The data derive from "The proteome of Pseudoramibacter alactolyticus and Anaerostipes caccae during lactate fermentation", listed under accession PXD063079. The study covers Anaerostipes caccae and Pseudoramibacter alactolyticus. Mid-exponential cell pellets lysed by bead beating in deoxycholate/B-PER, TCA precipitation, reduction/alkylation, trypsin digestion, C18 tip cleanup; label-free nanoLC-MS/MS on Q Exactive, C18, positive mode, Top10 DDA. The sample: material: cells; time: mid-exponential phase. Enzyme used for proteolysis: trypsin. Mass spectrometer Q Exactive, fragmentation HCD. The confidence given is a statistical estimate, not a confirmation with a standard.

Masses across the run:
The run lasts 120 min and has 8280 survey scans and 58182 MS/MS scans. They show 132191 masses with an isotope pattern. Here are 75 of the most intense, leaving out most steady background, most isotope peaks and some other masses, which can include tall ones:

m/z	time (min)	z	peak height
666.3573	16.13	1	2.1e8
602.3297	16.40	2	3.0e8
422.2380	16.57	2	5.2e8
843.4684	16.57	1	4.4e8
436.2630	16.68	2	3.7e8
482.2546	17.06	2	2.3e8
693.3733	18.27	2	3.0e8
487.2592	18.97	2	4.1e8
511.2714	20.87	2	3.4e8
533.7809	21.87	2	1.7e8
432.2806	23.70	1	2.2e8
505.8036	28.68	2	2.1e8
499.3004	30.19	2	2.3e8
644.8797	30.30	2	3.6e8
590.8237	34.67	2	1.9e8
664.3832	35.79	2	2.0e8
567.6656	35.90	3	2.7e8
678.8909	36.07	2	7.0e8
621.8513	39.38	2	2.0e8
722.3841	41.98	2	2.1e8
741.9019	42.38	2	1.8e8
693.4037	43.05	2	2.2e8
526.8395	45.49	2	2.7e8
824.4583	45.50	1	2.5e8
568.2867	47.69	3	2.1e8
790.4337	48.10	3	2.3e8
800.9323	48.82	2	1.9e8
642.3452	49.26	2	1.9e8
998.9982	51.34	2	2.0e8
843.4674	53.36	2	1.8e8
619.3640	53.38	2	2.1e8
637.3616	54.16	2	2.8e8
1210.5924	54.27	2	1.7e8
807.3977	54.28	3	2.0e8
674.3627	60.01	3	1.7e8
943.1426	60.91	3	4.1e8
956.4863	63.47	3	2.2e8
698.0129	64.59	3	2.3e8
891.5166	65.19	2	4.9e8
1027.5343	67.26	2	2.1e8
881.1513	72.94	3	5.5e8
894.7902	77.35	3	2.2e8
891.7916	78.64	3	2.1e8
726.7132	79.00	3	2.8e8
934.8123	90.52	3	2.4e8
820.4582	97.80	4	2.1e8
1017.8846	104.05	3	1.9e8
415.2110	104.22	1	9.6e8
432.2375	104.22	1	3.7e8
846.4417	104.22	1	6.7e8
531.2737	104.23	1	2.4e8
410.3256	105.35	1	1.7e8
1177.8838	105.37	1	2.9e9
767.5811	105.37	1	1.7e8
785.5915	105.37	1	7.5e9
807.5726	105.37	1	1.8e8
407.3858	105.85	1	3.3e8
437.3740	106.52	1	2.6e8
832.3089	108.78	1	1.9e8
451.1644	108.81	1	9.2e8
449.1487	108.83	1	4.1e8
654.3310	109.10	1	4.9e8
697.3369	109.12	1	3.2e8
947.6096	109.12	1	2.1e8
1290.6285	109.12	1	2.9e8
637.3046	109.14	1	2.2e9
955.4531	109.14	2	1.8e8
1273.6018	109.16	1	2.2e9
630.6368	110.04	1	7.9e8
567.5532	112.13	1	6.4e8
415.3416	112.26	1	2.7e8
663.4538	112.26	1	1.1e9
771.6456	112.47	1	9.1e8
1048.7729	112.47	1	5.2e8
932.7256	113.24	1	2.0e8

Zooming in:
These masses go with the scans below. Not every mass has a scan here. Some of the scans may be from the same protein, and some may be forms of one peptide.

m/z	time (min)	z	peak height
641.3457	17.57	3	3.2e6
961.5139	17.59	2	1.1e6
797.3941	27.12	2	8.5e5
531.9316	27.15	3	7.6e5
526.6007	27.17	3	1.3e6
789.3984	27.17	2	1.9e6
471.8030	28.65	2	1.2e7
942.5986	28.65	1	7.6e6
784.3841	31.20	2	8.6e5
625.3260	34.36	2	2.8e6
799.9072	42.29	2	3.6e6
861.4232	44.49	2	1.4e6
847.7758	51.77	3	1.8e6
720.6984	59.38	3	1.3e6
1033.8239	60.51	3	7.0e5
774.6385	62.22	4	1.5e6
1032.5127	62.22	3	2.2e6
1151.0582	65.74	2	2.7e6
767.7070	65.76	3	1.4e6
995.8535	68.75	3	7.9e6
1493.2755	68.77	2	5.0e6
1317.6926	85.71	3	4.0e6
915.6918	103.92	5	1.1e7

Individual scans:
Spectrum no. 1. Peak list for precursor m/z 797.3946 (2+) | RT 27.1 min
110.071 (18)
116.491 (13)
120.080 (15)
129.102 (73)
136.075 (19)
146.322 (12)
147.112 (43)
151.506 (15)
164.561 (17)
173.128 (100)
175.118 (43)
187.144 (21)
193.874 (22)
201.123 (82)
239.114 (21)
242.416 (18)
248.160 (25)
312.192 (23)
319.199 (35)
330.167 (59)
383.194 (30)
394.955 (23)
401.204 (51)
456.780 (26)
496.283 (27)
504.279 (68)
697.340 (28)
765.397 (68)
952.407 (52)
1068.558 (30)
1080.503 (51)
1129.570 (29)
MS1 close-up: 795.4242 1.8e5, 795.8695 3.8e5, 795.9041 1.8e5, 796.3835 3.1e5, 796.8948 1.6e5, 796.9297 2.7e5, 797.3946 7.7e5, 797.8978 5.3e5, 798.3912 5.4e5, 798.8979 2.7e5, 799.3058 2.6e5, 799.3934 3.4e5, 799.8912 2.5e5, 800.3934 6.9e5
Peak assignments: 147.112: y1 +K, 248.160: y2 +T, 319.199: y3 +A, 504.279: y5 +GQ, 952.407: y9, 1080.503: y10 +K, 697.340: y13^2 +EAL, 201.123: b2 +SI, 330.167: b3 +E, 401.204: b4 +A, 129.102: y1-18, 383.194: b4-18, 496.283: b5-18, 173.128: a2, 765.397: precursor-64^2
Likeliest peptide: SIEALKDM[Oxidation]ADGQATK, probability 99%

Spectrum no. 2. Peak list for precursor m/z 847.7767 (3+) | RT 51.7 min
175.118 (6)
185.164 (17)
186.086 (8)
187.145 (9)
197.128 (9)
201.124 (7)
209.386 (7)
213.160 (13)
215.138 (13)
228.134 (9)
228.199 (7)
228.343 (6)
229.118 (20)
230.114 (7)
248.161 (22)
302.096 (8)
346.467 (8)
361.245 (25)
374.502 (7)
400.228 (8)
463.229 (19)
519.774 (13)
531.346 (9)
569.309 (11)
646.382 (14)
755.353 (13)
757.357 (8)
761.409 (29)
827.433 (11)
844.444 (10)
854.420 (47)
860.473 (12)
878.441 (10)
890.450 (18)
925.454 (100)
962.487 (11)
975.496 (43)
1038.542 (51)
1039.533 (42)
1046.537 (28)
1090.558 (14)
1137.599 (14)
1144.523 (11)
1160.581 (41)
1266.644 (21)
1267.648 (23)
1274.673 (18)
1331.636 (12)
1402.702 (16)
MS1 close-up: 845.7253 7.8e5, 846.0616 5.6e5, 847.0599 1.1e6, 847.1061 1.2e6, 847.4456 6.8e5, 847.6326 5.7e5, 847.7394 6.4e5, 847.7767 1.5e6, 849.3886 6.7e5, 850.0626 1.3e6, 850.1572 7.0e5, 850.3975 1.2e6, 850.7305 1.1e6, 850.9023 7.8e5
Peak assignments: 248.161: y2 +TK, 361.245: y3 +L, 531.346: y5 +AV, 646.382: y6 +D, 761.409: y7 +D, 860.473: y8 +V, 975.496: y9 +D, 1046.537: y10 +A, 1160.581: y11 +N, 1402.702: y13 +EL, 755.353: b8, 854.420: b9 +V, 925.454: b10 +A, 463.229: b10^2, 1038.542: b11 +I, 519.774: b11^2, 1137.599: b12 +V, 569.309: b12^2, 1266.644: b13 +E, 185.164: internal IV-28, 186.086: internal NA, 187.145: internal LT-28, 197.128: internal LT-18, 201.124: internal VE-28, 213.160: internal IV, 215.138: internal LT, 228.134: internal LN, 229.118: internal VE, 230.114: internal TAG, 302.096: internal DDA, 1267.648: b13 iso1
Likeliest peptide: AMVSHTAGVAIVELNADVDDAVLTK picked at isotope +2, probability 99%

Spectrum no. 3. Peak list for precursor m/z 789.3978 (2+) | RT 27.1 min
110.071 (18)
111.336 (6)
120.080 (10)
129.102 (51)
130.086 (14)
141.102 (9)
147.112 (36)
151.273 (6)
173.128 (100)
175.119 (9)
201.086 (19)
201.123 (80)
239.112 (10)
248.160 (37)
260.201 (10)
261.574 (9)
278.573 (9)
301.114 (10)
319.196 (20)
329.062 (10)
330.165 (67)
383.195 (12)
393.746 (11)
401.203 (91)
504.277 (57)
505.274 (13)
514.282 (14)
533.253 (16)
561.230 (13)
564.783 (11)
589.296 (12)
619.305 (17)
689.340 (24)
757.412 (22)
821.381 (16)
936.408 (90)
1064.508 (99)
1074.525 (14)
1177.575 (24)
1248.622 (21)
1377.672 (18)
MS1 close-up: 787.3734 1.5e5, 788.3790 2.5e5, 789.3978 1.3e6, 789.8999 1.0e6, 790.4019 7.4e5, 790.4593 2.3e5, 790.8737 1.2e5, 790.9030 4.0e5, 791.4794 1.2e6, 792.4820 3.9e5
Compared with scan 1, this peptide measures about 15.99 Da lighter. Shared peaks include that scan's b2, b3, b4, y1, y2, y3 and y5. Moved by the same mass, divided by the ion's charge: that scan's y9 to 936.408, y10 to 1064.508, y13^2 to 689.340.
Peak assignments: 147.112: y1 +K, 248.160: y2 +T, 319.196: y3 +A, 504.277: y5 +GQ, 619.305: y6 +D, 821.381: y8 +MA, 936.408: y9 +D, 1064.508: y10 +K, 1177.575: y11 +L, 589.296: y11^2, 1248.622: y12 +A, 1377.672: y13 +E, 689.340: y13^2, 201.123: b2 +SI, 330.165: b3 +E, 401.203: b4 +A, 514.282: b5 +L, 757.412: b7 +KD, 1074.525: b10 +MAD, 129.102: y1-18, 130.086: y1-17, 383.195: b4-18, 173.128: a2, 201.086: internal EA, 301.114: internal DGQ
Likeliest peptide: SIEALKDMADGQATK, probability 99%

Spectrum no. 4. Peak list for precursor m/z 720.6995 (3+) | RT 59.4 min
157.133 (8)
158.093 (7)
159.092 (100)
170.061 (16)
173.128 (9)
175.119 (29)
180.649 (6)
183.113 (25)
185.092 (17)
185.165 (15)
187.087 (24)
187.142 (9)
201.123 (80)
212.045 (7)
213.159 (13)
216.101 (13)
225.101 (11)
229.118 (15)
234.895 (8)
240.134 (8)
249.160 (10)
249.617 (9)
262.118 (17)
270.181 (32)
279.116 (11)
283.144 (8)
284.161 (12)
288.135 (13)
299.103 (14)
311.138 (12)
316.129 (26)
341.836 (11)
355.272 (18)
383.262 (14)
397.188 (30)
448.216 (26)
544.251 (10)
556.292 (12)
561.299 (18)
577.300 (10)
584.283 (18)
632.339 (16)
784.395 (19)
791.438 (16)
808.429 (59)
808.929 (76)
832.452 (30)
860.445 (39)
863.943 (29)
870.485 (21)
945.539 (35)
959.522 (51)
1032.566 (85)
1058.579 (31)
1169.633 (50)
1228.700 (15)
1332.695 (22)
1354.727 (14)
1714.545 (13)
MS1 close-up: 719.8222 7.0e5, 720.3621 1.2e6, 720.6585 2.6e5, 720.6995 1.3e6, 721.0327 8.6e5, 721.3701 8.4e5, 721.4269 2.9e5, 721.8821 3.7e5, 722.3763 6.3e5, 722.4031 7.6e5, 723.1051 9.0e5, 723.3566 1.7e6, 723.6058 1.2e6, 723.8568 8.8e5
Peak assignments: 175.119: y1 +R, 448.216: y4 +SAD, 561.299: y5 +L, 632.339: y6 +A, 832.452: y8 +LS, 945.539: y9 +L, 1032.566: y10 +S, 1169.633: y11 +H, 1332.695: y12 +Y, 808.429: y15^2 +PSV, 229.118: b2 +EV, 158.093: y1-17, 216.101: y4-17^2, 863.943: y16-18^2, 397.188: b3-18, 201.123: a2, 185.092: internal PS, 225.101: internal HS, 284.161: internal PSV, 288.135: internal WE-28, 316.129: internal WE, 584.283: internal PSVYH, 159.092: immonium W, 808.929: y15^2 iso1
Likeliest peptide: EVWEPSVYHSLLSALSADR picked at isotope +1, probability 99%

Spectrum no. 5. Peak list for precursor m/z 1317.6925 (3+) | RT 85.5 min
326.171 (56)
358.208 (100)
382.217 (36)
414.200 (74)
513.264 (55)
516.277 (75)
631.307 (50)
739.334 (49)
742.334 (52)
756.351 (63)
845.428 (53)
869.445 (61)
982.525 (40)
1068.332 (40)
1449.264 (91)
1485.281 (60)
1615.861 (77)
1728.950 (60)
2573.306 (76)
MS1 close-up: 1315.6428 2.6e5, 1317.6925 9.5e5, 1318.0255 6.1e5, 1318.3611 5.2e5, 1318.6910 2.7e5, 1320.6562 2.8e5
Peak assignments: -
Likeliest peptide: no confident match

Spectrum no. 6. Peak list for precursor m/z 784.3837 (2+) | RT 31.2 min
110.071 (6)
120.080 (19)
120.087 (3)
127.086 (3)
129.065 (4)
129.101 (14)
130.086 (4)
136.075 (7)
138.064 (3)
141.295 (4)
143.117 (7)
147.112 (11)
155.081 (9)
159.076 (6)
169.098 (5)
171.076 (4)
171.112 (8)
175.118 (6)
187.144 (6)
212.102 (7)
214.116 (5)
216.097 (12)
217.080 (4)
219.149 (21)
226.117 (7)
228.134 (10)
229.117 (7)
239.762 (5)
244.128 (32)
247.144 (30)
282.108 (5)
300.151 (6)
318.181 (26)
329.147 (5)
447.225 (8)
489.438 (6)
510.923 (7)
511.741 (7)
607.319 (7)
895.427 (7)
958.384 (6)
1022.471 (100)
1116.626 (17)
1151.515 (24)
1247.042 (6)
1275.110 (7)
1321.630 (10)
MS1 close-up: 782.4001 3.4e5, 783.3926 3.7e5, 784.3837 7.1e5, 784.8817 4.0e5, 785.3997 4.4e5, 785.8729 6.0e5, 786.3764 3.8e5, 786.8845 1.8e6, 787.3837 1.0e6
Peak assignments: 175.118: y1 +R, 607.319: y5, 1022.471: y9, 511.741: y9^2, 1151.515: y10 +E, 1321.630: y12 +AV, 247.144: b2 +FV, 318.181: b3 +A, 219.149: a2, 143.117: internal VA-28, 159.076: internal AS, 169.098: internal PA, 171.112: internal VA, 229.117: internal VE, 120.080: immonium F
Likeliest peptide: FVAVEPASC[Carbamidomethyl]PSFTR, probability 90%

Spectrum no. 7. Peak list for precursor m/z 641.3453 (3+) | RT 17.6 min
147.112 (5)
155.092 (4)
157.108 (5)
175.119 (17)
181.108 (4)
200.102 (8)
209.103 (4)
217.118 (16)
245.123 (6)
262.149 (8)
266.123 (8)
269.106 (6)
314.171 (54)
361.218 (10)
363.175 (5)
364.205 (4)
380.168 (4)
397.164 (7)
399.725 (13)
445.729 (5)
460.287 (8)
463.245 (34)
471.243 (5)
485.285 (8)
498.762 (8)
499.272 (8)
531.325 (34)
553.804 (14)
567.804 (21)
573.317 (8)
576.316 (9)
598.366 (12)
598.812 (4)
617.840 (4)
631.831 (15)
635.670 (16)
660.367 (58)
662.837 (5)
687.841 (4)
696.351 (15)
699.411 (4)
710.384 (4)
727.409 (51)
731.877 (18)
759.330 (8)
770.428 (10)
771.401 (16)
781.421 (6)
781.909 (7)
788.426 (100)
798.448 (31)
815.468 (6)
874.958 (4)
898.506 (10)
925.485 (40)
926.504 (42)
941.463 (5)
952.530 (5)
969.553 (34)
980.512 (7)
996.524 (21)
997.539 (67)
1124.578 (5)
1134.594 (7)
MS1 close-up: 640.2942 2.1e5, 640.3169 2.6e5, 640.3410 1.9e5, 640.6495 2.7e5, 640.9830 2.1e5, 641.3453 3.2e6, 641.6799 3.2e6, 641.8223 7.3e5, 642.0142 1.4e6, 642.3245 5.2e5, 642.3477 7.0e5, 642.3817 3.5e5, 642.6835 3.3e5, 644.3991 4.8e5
Peak assignments: 175.119: y1 +R, 262.149: y2 +S, 361.218: y3 +V, 460.287: y4 +V, 531.325: y5 +A, 660.367: y6 +E, 788.426: y7 +Q, 925.485: y8 +H, 463.245: y8^2, 996.524: y9 +A, 498.762: y9^2, 1124.578: y10 +Q, 662.837: y12^2 +EA, 485.285: b4, 598.366: b5 +L, 727.409: b6 +E, 364.205: b6^2, 798.448: b7 +A, 399.725: b7^2, 926.504: b8 +Q, 997.539: b9 +A, 499.272: b9^2, 1134.594: b10 +H, 567.804: b10^2, 631.831: b11^2 +Q, 696.351: b12^2 +E, 731.877: b13^2 +A, 157.108: y1-18, 245.123: y2-17, 771.401: y7-17, 874.958: y16-17^2, 710.384: b6-17, 980.512: b9-17, 687.841: b12-17^2, 699.411: a6, 898.506: a8, 635.670: precursor-17^3, 181.108: internal AH-28, 200.102: internal AQ, 209.103: internal AH, 266.123: internal HQ, 314.171: internal LEA
Likeliest peptide: RQTVLEAQAHQEAVVSR, probability 99%

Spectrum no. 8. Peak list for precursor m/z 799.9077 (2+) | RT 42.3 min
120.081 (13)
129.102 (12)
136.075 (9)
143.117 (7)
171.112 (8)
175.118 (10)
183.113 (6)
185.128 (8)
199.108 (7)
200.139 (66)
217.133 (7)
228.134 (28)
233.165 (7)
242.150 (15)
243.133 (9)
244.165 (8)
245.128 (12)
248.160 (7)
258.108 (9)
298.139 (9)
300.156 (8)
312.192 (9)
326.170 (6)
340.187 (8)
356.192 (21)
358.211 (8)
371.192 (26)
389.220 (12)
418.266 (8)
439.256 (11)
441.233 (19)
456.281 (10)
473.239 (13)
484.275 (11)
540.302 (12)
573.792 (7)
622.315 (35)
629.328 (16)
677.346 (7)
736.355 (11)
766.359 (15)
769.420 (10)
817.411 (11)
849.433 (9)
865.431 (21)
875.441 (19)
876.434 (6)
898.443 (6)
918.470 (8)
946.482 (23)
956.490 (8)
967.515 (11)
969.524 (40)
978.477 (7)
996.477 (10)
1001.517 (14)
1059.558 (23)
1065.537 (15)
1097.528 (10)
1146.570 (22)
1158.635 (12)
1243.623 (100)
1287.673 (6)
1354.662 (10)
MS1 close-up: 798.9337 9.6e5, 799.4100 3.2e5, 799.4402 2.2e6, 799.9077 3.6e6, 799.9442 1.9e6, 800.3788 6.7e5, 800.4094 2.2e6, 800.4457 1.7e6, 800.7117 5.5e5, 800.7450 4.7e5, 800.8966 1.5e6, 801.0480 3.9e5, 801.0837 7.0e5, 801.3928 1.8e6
Peak assignments: 248.160: y2 +TK, 736.355: y6, 849.433: y7 +I, 978.477: y8 +E, 1146.570: y10 +PA, 573.792: y10^2, 1243.623: y11 +P, 622.315: y11^2, 228.134: b2 +NI, 356.192: b3 +Q, 129.102: y1-18, 1354.662: y12-17, 200.139: a2, 298.139: internal PAE
Likeliest peptide: NIQPPAEIEEVMTK, probability 99%

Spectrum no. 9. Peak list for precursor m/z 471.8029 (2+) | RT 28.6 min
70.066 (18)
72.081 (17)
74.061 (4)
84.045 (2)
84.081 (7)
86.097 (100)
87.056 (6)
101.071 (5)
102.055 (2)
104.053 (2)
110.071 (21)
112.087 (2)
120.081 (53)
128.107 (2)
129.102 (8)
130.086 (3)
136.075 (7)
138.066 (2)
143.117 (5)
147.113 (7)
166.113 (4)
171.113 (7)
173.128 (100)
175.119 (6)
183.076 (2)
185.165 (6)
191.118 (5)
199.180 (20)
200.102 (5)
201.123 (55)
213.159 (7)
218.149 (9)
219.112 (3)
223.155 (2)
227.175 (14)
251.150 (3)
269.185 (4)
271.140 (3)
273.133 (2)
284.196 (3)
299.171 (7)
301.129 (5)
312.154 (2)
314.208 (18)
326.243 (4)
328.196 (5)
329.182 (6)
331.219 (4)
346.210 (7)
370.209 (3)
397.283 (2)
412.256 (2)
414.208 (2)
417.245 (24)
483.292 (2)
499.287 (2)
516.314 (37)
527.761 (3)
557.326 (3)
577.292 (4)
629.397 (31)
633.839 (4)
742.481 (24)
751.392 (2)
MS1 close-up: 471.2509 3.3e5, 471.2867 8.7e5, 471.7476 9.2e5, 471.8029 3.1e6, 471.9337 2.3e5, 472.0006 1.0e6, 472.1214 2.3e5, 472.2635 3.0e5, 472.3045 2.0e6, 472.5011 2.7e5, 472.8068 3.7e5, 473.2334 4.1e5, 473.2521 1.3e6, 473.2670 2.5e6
Peak assignments: 147.113: y1 +K, 218.149: y2 +A, 346.210: y3 +Q, 417.245: y4 +A, 516.314: y5 +V, 629.397: y6 +L, 742.481: y7 +L, 201.123: b2 +SL, 314.208: b3 +L, 129.102: y1-18, 130.086: y1-17, 328.196: y3-18, 329.182: y3-17, 499.287: y5-17, 173.128: a2, 143.117: internal VA-28, 171.113: internal VA, 185.165: internal LV-28, 199.180: internal LL-28, 200.102: internal AQ, 213.159: internal LV, 227.175: internal LL, 271.140: internal AQA, 284.196: internal LVA, 299.171: internal VAQ, 326.243: internal LLV, 370.209: internal VAQA, 397.283: internal LLVA, 412.256: internal LVAQ, 72.081: immonium V, 84.045: immonium Q-17, 84.081: immonium K-17, 86.097: immonium L/I, 101.071: immonium Q
Likeliest peptide: SLLLVAQAK, probability 99%

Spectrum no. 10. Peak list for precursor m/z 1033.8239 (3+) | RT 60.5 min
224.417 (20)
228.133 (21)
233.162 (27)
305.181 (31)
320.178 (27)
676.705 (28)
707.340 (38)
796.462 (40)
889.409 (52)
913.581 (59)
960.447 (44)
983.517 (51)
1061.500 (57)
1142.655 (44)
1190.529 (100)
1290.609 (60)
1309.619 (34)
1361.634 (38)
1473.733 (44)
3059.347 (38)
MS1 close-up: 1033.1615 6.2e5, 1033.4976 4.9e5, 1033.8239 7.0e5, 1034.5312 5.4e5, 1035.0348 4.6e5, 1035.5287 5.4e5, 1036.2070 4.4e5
Peak assignments: 889.409: y7, 960.447: y8 +A, 1061.500: y9 +T, 1190.529: y10 +E, 228.133: b2 +IN
Likeliest peptide: INAAHPGTTGSLGC[Carbamidomethyl]AISEAVETATTYEGYR picked at isotope +2, probability 60%

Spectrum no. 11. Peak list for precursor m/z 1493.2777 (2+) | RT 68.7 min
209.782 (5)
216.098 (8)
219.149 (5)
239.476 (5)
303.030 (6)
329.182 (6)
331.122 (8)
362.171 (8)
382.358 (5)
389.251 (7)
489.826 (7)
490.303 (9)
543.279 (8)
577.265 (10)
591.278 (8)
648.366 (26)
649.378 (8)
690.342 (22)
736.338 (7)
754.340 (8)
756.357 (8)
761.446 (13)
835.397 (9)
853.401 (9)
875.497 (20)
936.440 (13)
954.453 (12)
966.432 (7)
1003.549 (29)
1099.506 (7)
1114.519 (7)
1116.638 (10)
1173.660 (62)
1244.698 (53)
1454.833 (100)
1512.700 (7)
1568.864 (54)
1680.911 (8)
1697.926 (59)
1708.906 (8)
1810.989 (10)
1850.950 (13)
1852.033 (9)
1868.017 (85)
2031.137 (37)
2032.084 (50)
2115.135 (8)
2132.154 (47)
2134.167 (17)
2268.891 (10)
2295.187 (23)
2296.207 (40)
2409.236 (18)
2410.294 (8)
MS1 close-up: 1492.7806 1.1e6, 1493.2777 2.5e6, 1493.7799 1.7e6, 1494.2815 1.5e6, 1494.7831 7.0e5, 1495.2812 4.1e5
Peak assignments: 389.251: y3 +TLR, 490.303: y4 +T, 648.366: y6 +SA, 761.446: y7 +L, 875.497: y8 +N, 1003.549: y9 +Q, 1116.638: y10 +L, 1173.660: y11 +G, 1244.698: y12 +A, 1454.833: y14 +PI, 1568.864: y15 +N, 1697.926: y16 +E, 1810.989: y17 +I, 1868.017: y18 +G, 2132.154: y20 +TY, 2295.187: y21 +Y, 362.171: b3 +VFD, 577.265: b5 +SQ, 690.342: b6 +L, 853.401: b7 +Y, 954.453: b8 +T, 1680.911: y16-17, 2115.135: y20-17, 835.397: b7-18, 936.440: b8-18, 1099.506: b9-18, 1512.700: b13-18, 219.149: a2, 216.098: internal SQ, 329.182: internal SQL, 331.122: internal DSQ, 2296.207: y21 iso1
Likeliest peptide: VFDSQLYTYGIENPIAGLQNLSATTLR picked at isotope +1, probability 99%

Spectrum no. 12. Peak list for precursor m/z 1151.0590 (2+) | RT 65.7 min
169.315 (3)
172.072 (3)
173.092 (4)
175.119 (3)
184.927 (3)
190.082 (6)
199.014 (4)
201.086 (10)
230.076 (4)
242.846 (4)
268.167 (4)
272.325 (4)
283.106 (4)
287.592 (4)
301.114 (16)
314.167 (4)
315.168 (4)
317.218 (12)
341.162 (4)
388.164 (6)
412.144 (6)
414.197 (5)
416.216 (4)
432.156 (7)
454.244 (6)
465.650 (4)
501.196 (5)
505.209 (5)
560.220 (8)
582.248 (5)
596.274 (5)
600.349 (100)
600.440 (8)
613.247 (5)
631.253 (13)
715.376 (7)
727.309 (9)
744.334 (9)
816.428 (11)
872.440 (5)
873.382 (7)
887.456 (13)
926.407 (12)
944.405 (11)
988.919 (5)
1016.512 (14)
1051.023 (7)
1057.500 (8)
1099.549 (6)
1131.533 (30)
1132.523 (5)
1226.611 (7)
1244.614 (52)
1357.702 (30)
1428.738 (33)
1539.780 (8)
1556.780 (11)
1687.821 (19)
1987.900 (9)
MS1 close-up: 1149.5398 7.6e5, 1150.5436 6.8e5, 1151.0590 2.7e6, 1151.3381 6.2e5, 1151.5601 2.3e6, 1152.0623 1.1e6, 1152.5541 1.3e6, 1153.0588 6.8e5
Peak assignments: 317.218: y3 +GIK, 600.349: y5 +PW, 715.376: y6 +D, 816.428: y7 +T, 887.456: y8 +A, 1016.512: y9 +E, 1131.533: y10 +D, 1244.614: y11 +L, 1357.702: y12 +I, 1428.738: y13 +A, 1556.780: y14 +Q, 1687.821: y15 +M, 1051.023: y19^2, 201.086: b2 +EA, 314.167: b3 +I, 873.382: b8, 944.405: b9 +A, 1057.500: b10 +I, 1226.611: y11-18, 1539.780: y14-17, 596.274: b6-18, 727.309: b7-18, 926.407: b9-18, 173.092: a2, 301.114: internal N[Deamidated]GQ, 341.162: internal PWG, 388.164: internal QMQ, 414.197: internal IN[Deamidated]GQ, 432.156: internal N[Deamidated]GQM, 454.244: internal PWGI
Likeliest peptide: EAIN[Deamidated]GQMQAILDEATDPWGIK, probability 95%

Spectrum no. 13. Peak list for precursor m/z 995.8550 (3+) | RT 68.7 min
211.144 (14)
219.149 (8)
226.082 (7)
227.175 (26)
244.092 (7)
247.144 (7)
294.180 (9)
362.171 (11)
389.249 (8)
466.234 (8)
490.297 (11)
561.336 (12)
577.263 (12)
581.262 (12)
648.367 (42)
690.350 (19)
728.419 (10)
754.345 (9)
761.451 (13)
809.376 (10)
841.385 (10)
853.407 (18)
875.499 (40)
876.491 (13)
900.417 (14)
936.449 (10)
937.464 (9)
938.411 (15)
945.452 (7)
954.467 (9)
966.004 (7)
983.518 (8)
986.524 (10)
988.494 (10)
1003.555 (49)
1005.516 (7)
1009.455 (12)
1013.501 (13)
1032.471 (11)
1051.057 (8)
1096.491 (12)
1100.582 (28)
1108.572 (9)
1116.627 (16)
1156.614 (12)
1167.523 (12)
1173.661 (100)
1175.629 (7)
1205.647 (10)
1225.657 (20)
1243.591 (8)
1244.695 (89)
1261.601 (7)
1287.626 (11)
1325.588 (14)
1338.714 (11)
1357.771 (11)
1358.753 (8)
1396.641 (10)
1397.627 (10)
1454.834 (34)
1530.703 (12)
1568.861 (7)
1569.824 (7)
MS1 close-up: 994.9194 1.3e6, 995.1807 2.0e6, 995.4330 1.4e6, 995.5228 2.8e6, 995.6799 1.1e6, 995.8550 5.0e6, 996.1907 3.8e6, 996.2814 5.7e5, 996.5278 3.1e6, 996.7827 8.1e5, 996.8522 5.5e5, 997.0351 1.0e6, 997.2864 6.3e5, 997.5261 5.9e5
Peak assignments: 389.249: y3 +TLR, 490.297: y4 +T, 561.336: y5 +A, 648.367: y6 +S, 761.451: y7 +L, 875.499: y8 +N, 1003.555: y9 +Q, 1116.627: y10 +L, 1173.661: y11 +G, 1244.695: y12 +A, 1357.771: y13 +I, 1454.834: y14 +P, 1568.861: y15 +N, 247.144: b2 +VF, 362.171: b3 +D, 577.263: b5 +SQ, 690.350: b6 +L, 853.407: b7 +Y, 954.467: b8 +T, 1287.626: b11 +YGI, 1530.703: b13 +EN, 986.524: y9-17, 1156.614: y11-17, 936.449: b8-18, 219.149: a2, 211.144: internal PI, 226.082: internal EN-18, 244.092: internal EN
Likeliest peptide: VFDSQLYTYGIENPIAGLQNLSATTLR picked at isotope +1, probability 99%

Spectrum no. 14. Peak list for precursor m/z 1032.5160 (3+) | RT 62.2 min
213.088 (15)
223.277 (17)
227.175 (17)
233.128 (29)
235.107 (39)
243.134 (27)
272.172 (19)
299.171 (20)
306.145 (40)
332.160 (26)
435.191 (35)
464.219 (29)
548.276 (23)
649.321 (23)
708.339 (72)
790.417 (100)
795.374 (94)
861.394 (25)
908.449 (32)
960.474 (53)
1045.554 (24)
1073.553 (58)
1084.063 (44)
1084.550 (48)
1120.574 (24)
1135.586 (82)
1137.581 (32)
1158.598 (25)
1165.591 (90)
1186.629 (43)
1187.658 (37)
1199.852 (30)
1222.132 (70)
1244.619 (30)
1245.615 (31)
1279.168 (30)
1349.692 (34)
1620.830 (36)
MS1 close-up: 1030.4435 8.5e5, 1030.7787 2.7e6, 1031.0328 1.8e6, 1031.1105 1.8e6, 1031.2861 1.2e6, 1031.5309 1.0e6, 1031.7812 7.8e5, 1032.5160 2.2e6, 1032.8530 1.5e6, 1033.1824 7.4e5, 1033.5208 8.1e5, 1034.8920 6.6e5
Peak assignments: 464.219: y4, 306.145: y5^2 +F, 708.339: y6 +P, 795.374: y7 +S, 908.449: y8 +I, 1135.586: y11 +GGL, 1620.830: y17, 649.321: b5, 861.394: b7 +PD, 960.474: b8 +V, 1073.553: b9 +I, 1186.629: b10 +I, 1045.554: a9, 332.160: internal SPF
Likeliest peptide: KYDIEPDVIIGC[Carbamidomethyl]AGGGSNLGGLISPFMGEK picked at isotope +1, probability 90%

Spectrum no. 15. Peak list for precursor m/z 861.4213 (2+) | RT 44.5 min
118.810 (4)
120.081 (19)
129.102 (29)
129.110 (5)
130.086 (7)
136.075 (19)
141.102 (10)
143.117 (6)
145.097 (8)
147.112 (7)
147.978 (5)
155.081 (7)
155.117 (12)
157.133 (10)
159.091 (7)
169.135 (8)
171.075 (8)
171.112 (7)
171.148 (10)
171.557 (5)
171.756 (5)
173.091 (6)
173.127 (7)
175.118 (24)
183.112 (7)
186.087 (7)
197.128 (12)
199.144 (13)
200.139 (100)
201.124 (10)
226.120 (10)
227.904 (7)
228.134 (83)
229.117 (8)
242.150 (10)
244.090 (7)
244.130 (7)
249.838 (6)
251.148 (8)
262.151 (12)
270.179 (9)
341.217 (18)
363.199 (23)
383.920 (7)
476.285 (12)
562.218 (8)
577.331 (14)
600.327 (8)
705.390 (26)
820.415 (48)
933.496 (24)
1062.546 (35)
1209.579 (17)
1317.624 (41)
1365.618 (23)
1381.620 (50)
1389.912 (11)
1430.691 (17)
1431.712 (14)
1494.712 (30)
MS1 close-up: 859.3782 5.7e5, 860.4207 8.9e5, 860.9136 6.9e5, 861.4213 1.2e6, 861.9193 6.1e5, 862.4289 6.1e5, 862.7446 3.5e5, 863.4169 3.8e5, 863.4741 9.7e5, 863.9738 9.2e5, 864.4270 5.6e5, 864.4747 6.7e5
Peak assignments: 175.118: y1 +R, 262.151: y2 +S, 363.199: y3 +T, 476.285: y4 +L, 577.331: y5 +T, 705.390: y6 +Q, 820.415: y7 +D, 933.496: y8 +L, 1062.546: y9 +E, 1209.579: y10 +M[Oxidation], 1381.620: y12 +GD, 1494.712: y13 +I, 228.134: b2 +NI, 341.217: b3 +I, 1317.624: y12-64, 200.139: a2, 143.117: internal IG-28, 171.112: internal IG, 201.124: internal LD-28, 229.117: internal LD
Likeliest peptide: NIIGDM[Oxidation]ELDQTLTSR, probability 99%

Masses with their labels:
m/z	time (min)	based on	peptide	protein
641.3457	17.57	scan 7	RQTVLEAQAHQEAVVSR	SPFH/Band 7/PHB domain protein (E6MHI7)
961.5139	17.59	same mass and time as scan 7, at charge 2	RQTVLEAQAHQEAVVSR	SPFH/Band 7/PHB domain protein (E6MHI7)
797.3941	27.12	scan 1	SIEALKDM[Oxidation]ADGQATK	SPFH/Band 7/PHB domain protein (E6MHI7)
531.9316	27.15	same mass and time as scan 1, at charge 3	SIEALKDM[Oxidation]ADGQATK	SPFH/Band 7/PHB domain protein (E6MHI7)
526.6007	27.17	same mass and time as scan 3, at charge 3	SIEALKDMADGQATK	SPFH/Band 7/PHB domain protein (E6MHI7)
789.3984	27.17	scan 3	SIEALKDMADGQATK	SPFH/Band 7/PHB domain protein (E6MHI7)
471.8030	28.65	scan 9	SLLLVAQAK	SPFH/Band 7/PHB domain protein (E6MHI7)
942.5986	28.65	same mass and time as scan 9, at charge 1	SLLLVAQAK	SPFH/Band 7/PHB domain protein (E6MHI7)
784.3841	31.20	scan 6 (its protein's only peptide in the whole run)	FVAVEPASC[Carbamidomethyl]PSFTR	tryptophan synthase (E6MFX0) (rests on one peptide)
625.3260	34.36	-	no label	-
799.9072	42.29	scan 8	NIQPPAEIEEVMTK	SPFH/Band 7/PHB domain protein (E6MHI7)
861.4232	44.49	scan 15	NIIGDM[Oxidation]ELDQTLTSR	SPFH/Band 7/PHB domain protein (E6MHI7)
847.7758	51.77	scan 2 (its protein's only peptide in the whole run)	AMVSHTAGVAIVELNADVDDAVLTK picked at isotope +2	P-type Cu(+) transporter (E6MES4) (rests on one peptide)
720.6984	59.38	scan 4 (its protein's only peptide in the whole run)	EVWEPSVYHSLLSALSADR picked at isotope +1	DUF234 domain-containing protein (E6MFR7) (rests on one peptide)
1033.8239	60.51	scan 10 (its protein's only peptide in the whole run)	INAAHPGTTGSLGC[Carbamidomethyl]AISEAVETATTYEGYR picked at isotope +2 (uncertain)	tryptophan synthase (E6MFX0), if the peptide is right (rests on one peptide)
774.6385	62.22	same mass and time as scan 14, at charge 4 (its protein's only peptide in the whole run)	KYDIEPDVIIGC[Carbamidomethyl]AGGGSNLGGLISPFMGEK picked at isotope +1	tryptophan synthase (E6MFX0) (rests on one peptide)
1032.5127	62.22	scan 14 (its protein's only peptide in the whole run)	KYDIEPDVIIGC[Carbamidomethyl]AGGGSNLGGLISPFMGEK picked at isotope +1	tryptophan synthase (E6MFX0) (rests on one peptide)
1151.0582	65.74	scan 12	EAIN[Deamidated]GQMQAILDEATDPWGIK	SPFH/Band 7/PHB domain protein (E6MHI7)
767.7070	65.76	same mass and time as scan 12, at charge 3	EAIN[Deamidated]GQMQAILDEATDPWGIK	SPFH/Band 7/PHB domain protein (E6MHI7)
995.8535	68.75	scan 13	VFDSQLYTYGIENPIAGLQNLSATTLR picked at isotope +1	SPFH/Band 7/PHB domain protein (E6MHI7)
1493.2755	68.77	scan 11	VFDSQLYTYGIENPIAGLQNLSATTLR picked at isotope +1	SPFH/Band 7/PHB domain protein (E6MHI7)
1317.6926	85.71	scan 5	no label	-
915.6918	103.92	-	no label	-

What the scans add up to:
- Scans 1, 3, 7, 8, 9, 11, 12, 13 and 15: 7 peptides of SPFH/Band 7/PHB domain protein (HMP0721_1472, E6MHI7). These scans cover residues 89-151, 159-172, 181-197, 226-234 and 255-269 of its 311 residues.
- Scans 6 and 14: 2 peptides of tryptophan synthase (HMP0721_0881, E6MFX0). These scans cover residues 255-284 and 293-306 of its 456 residues. Scan 10 may belong here too.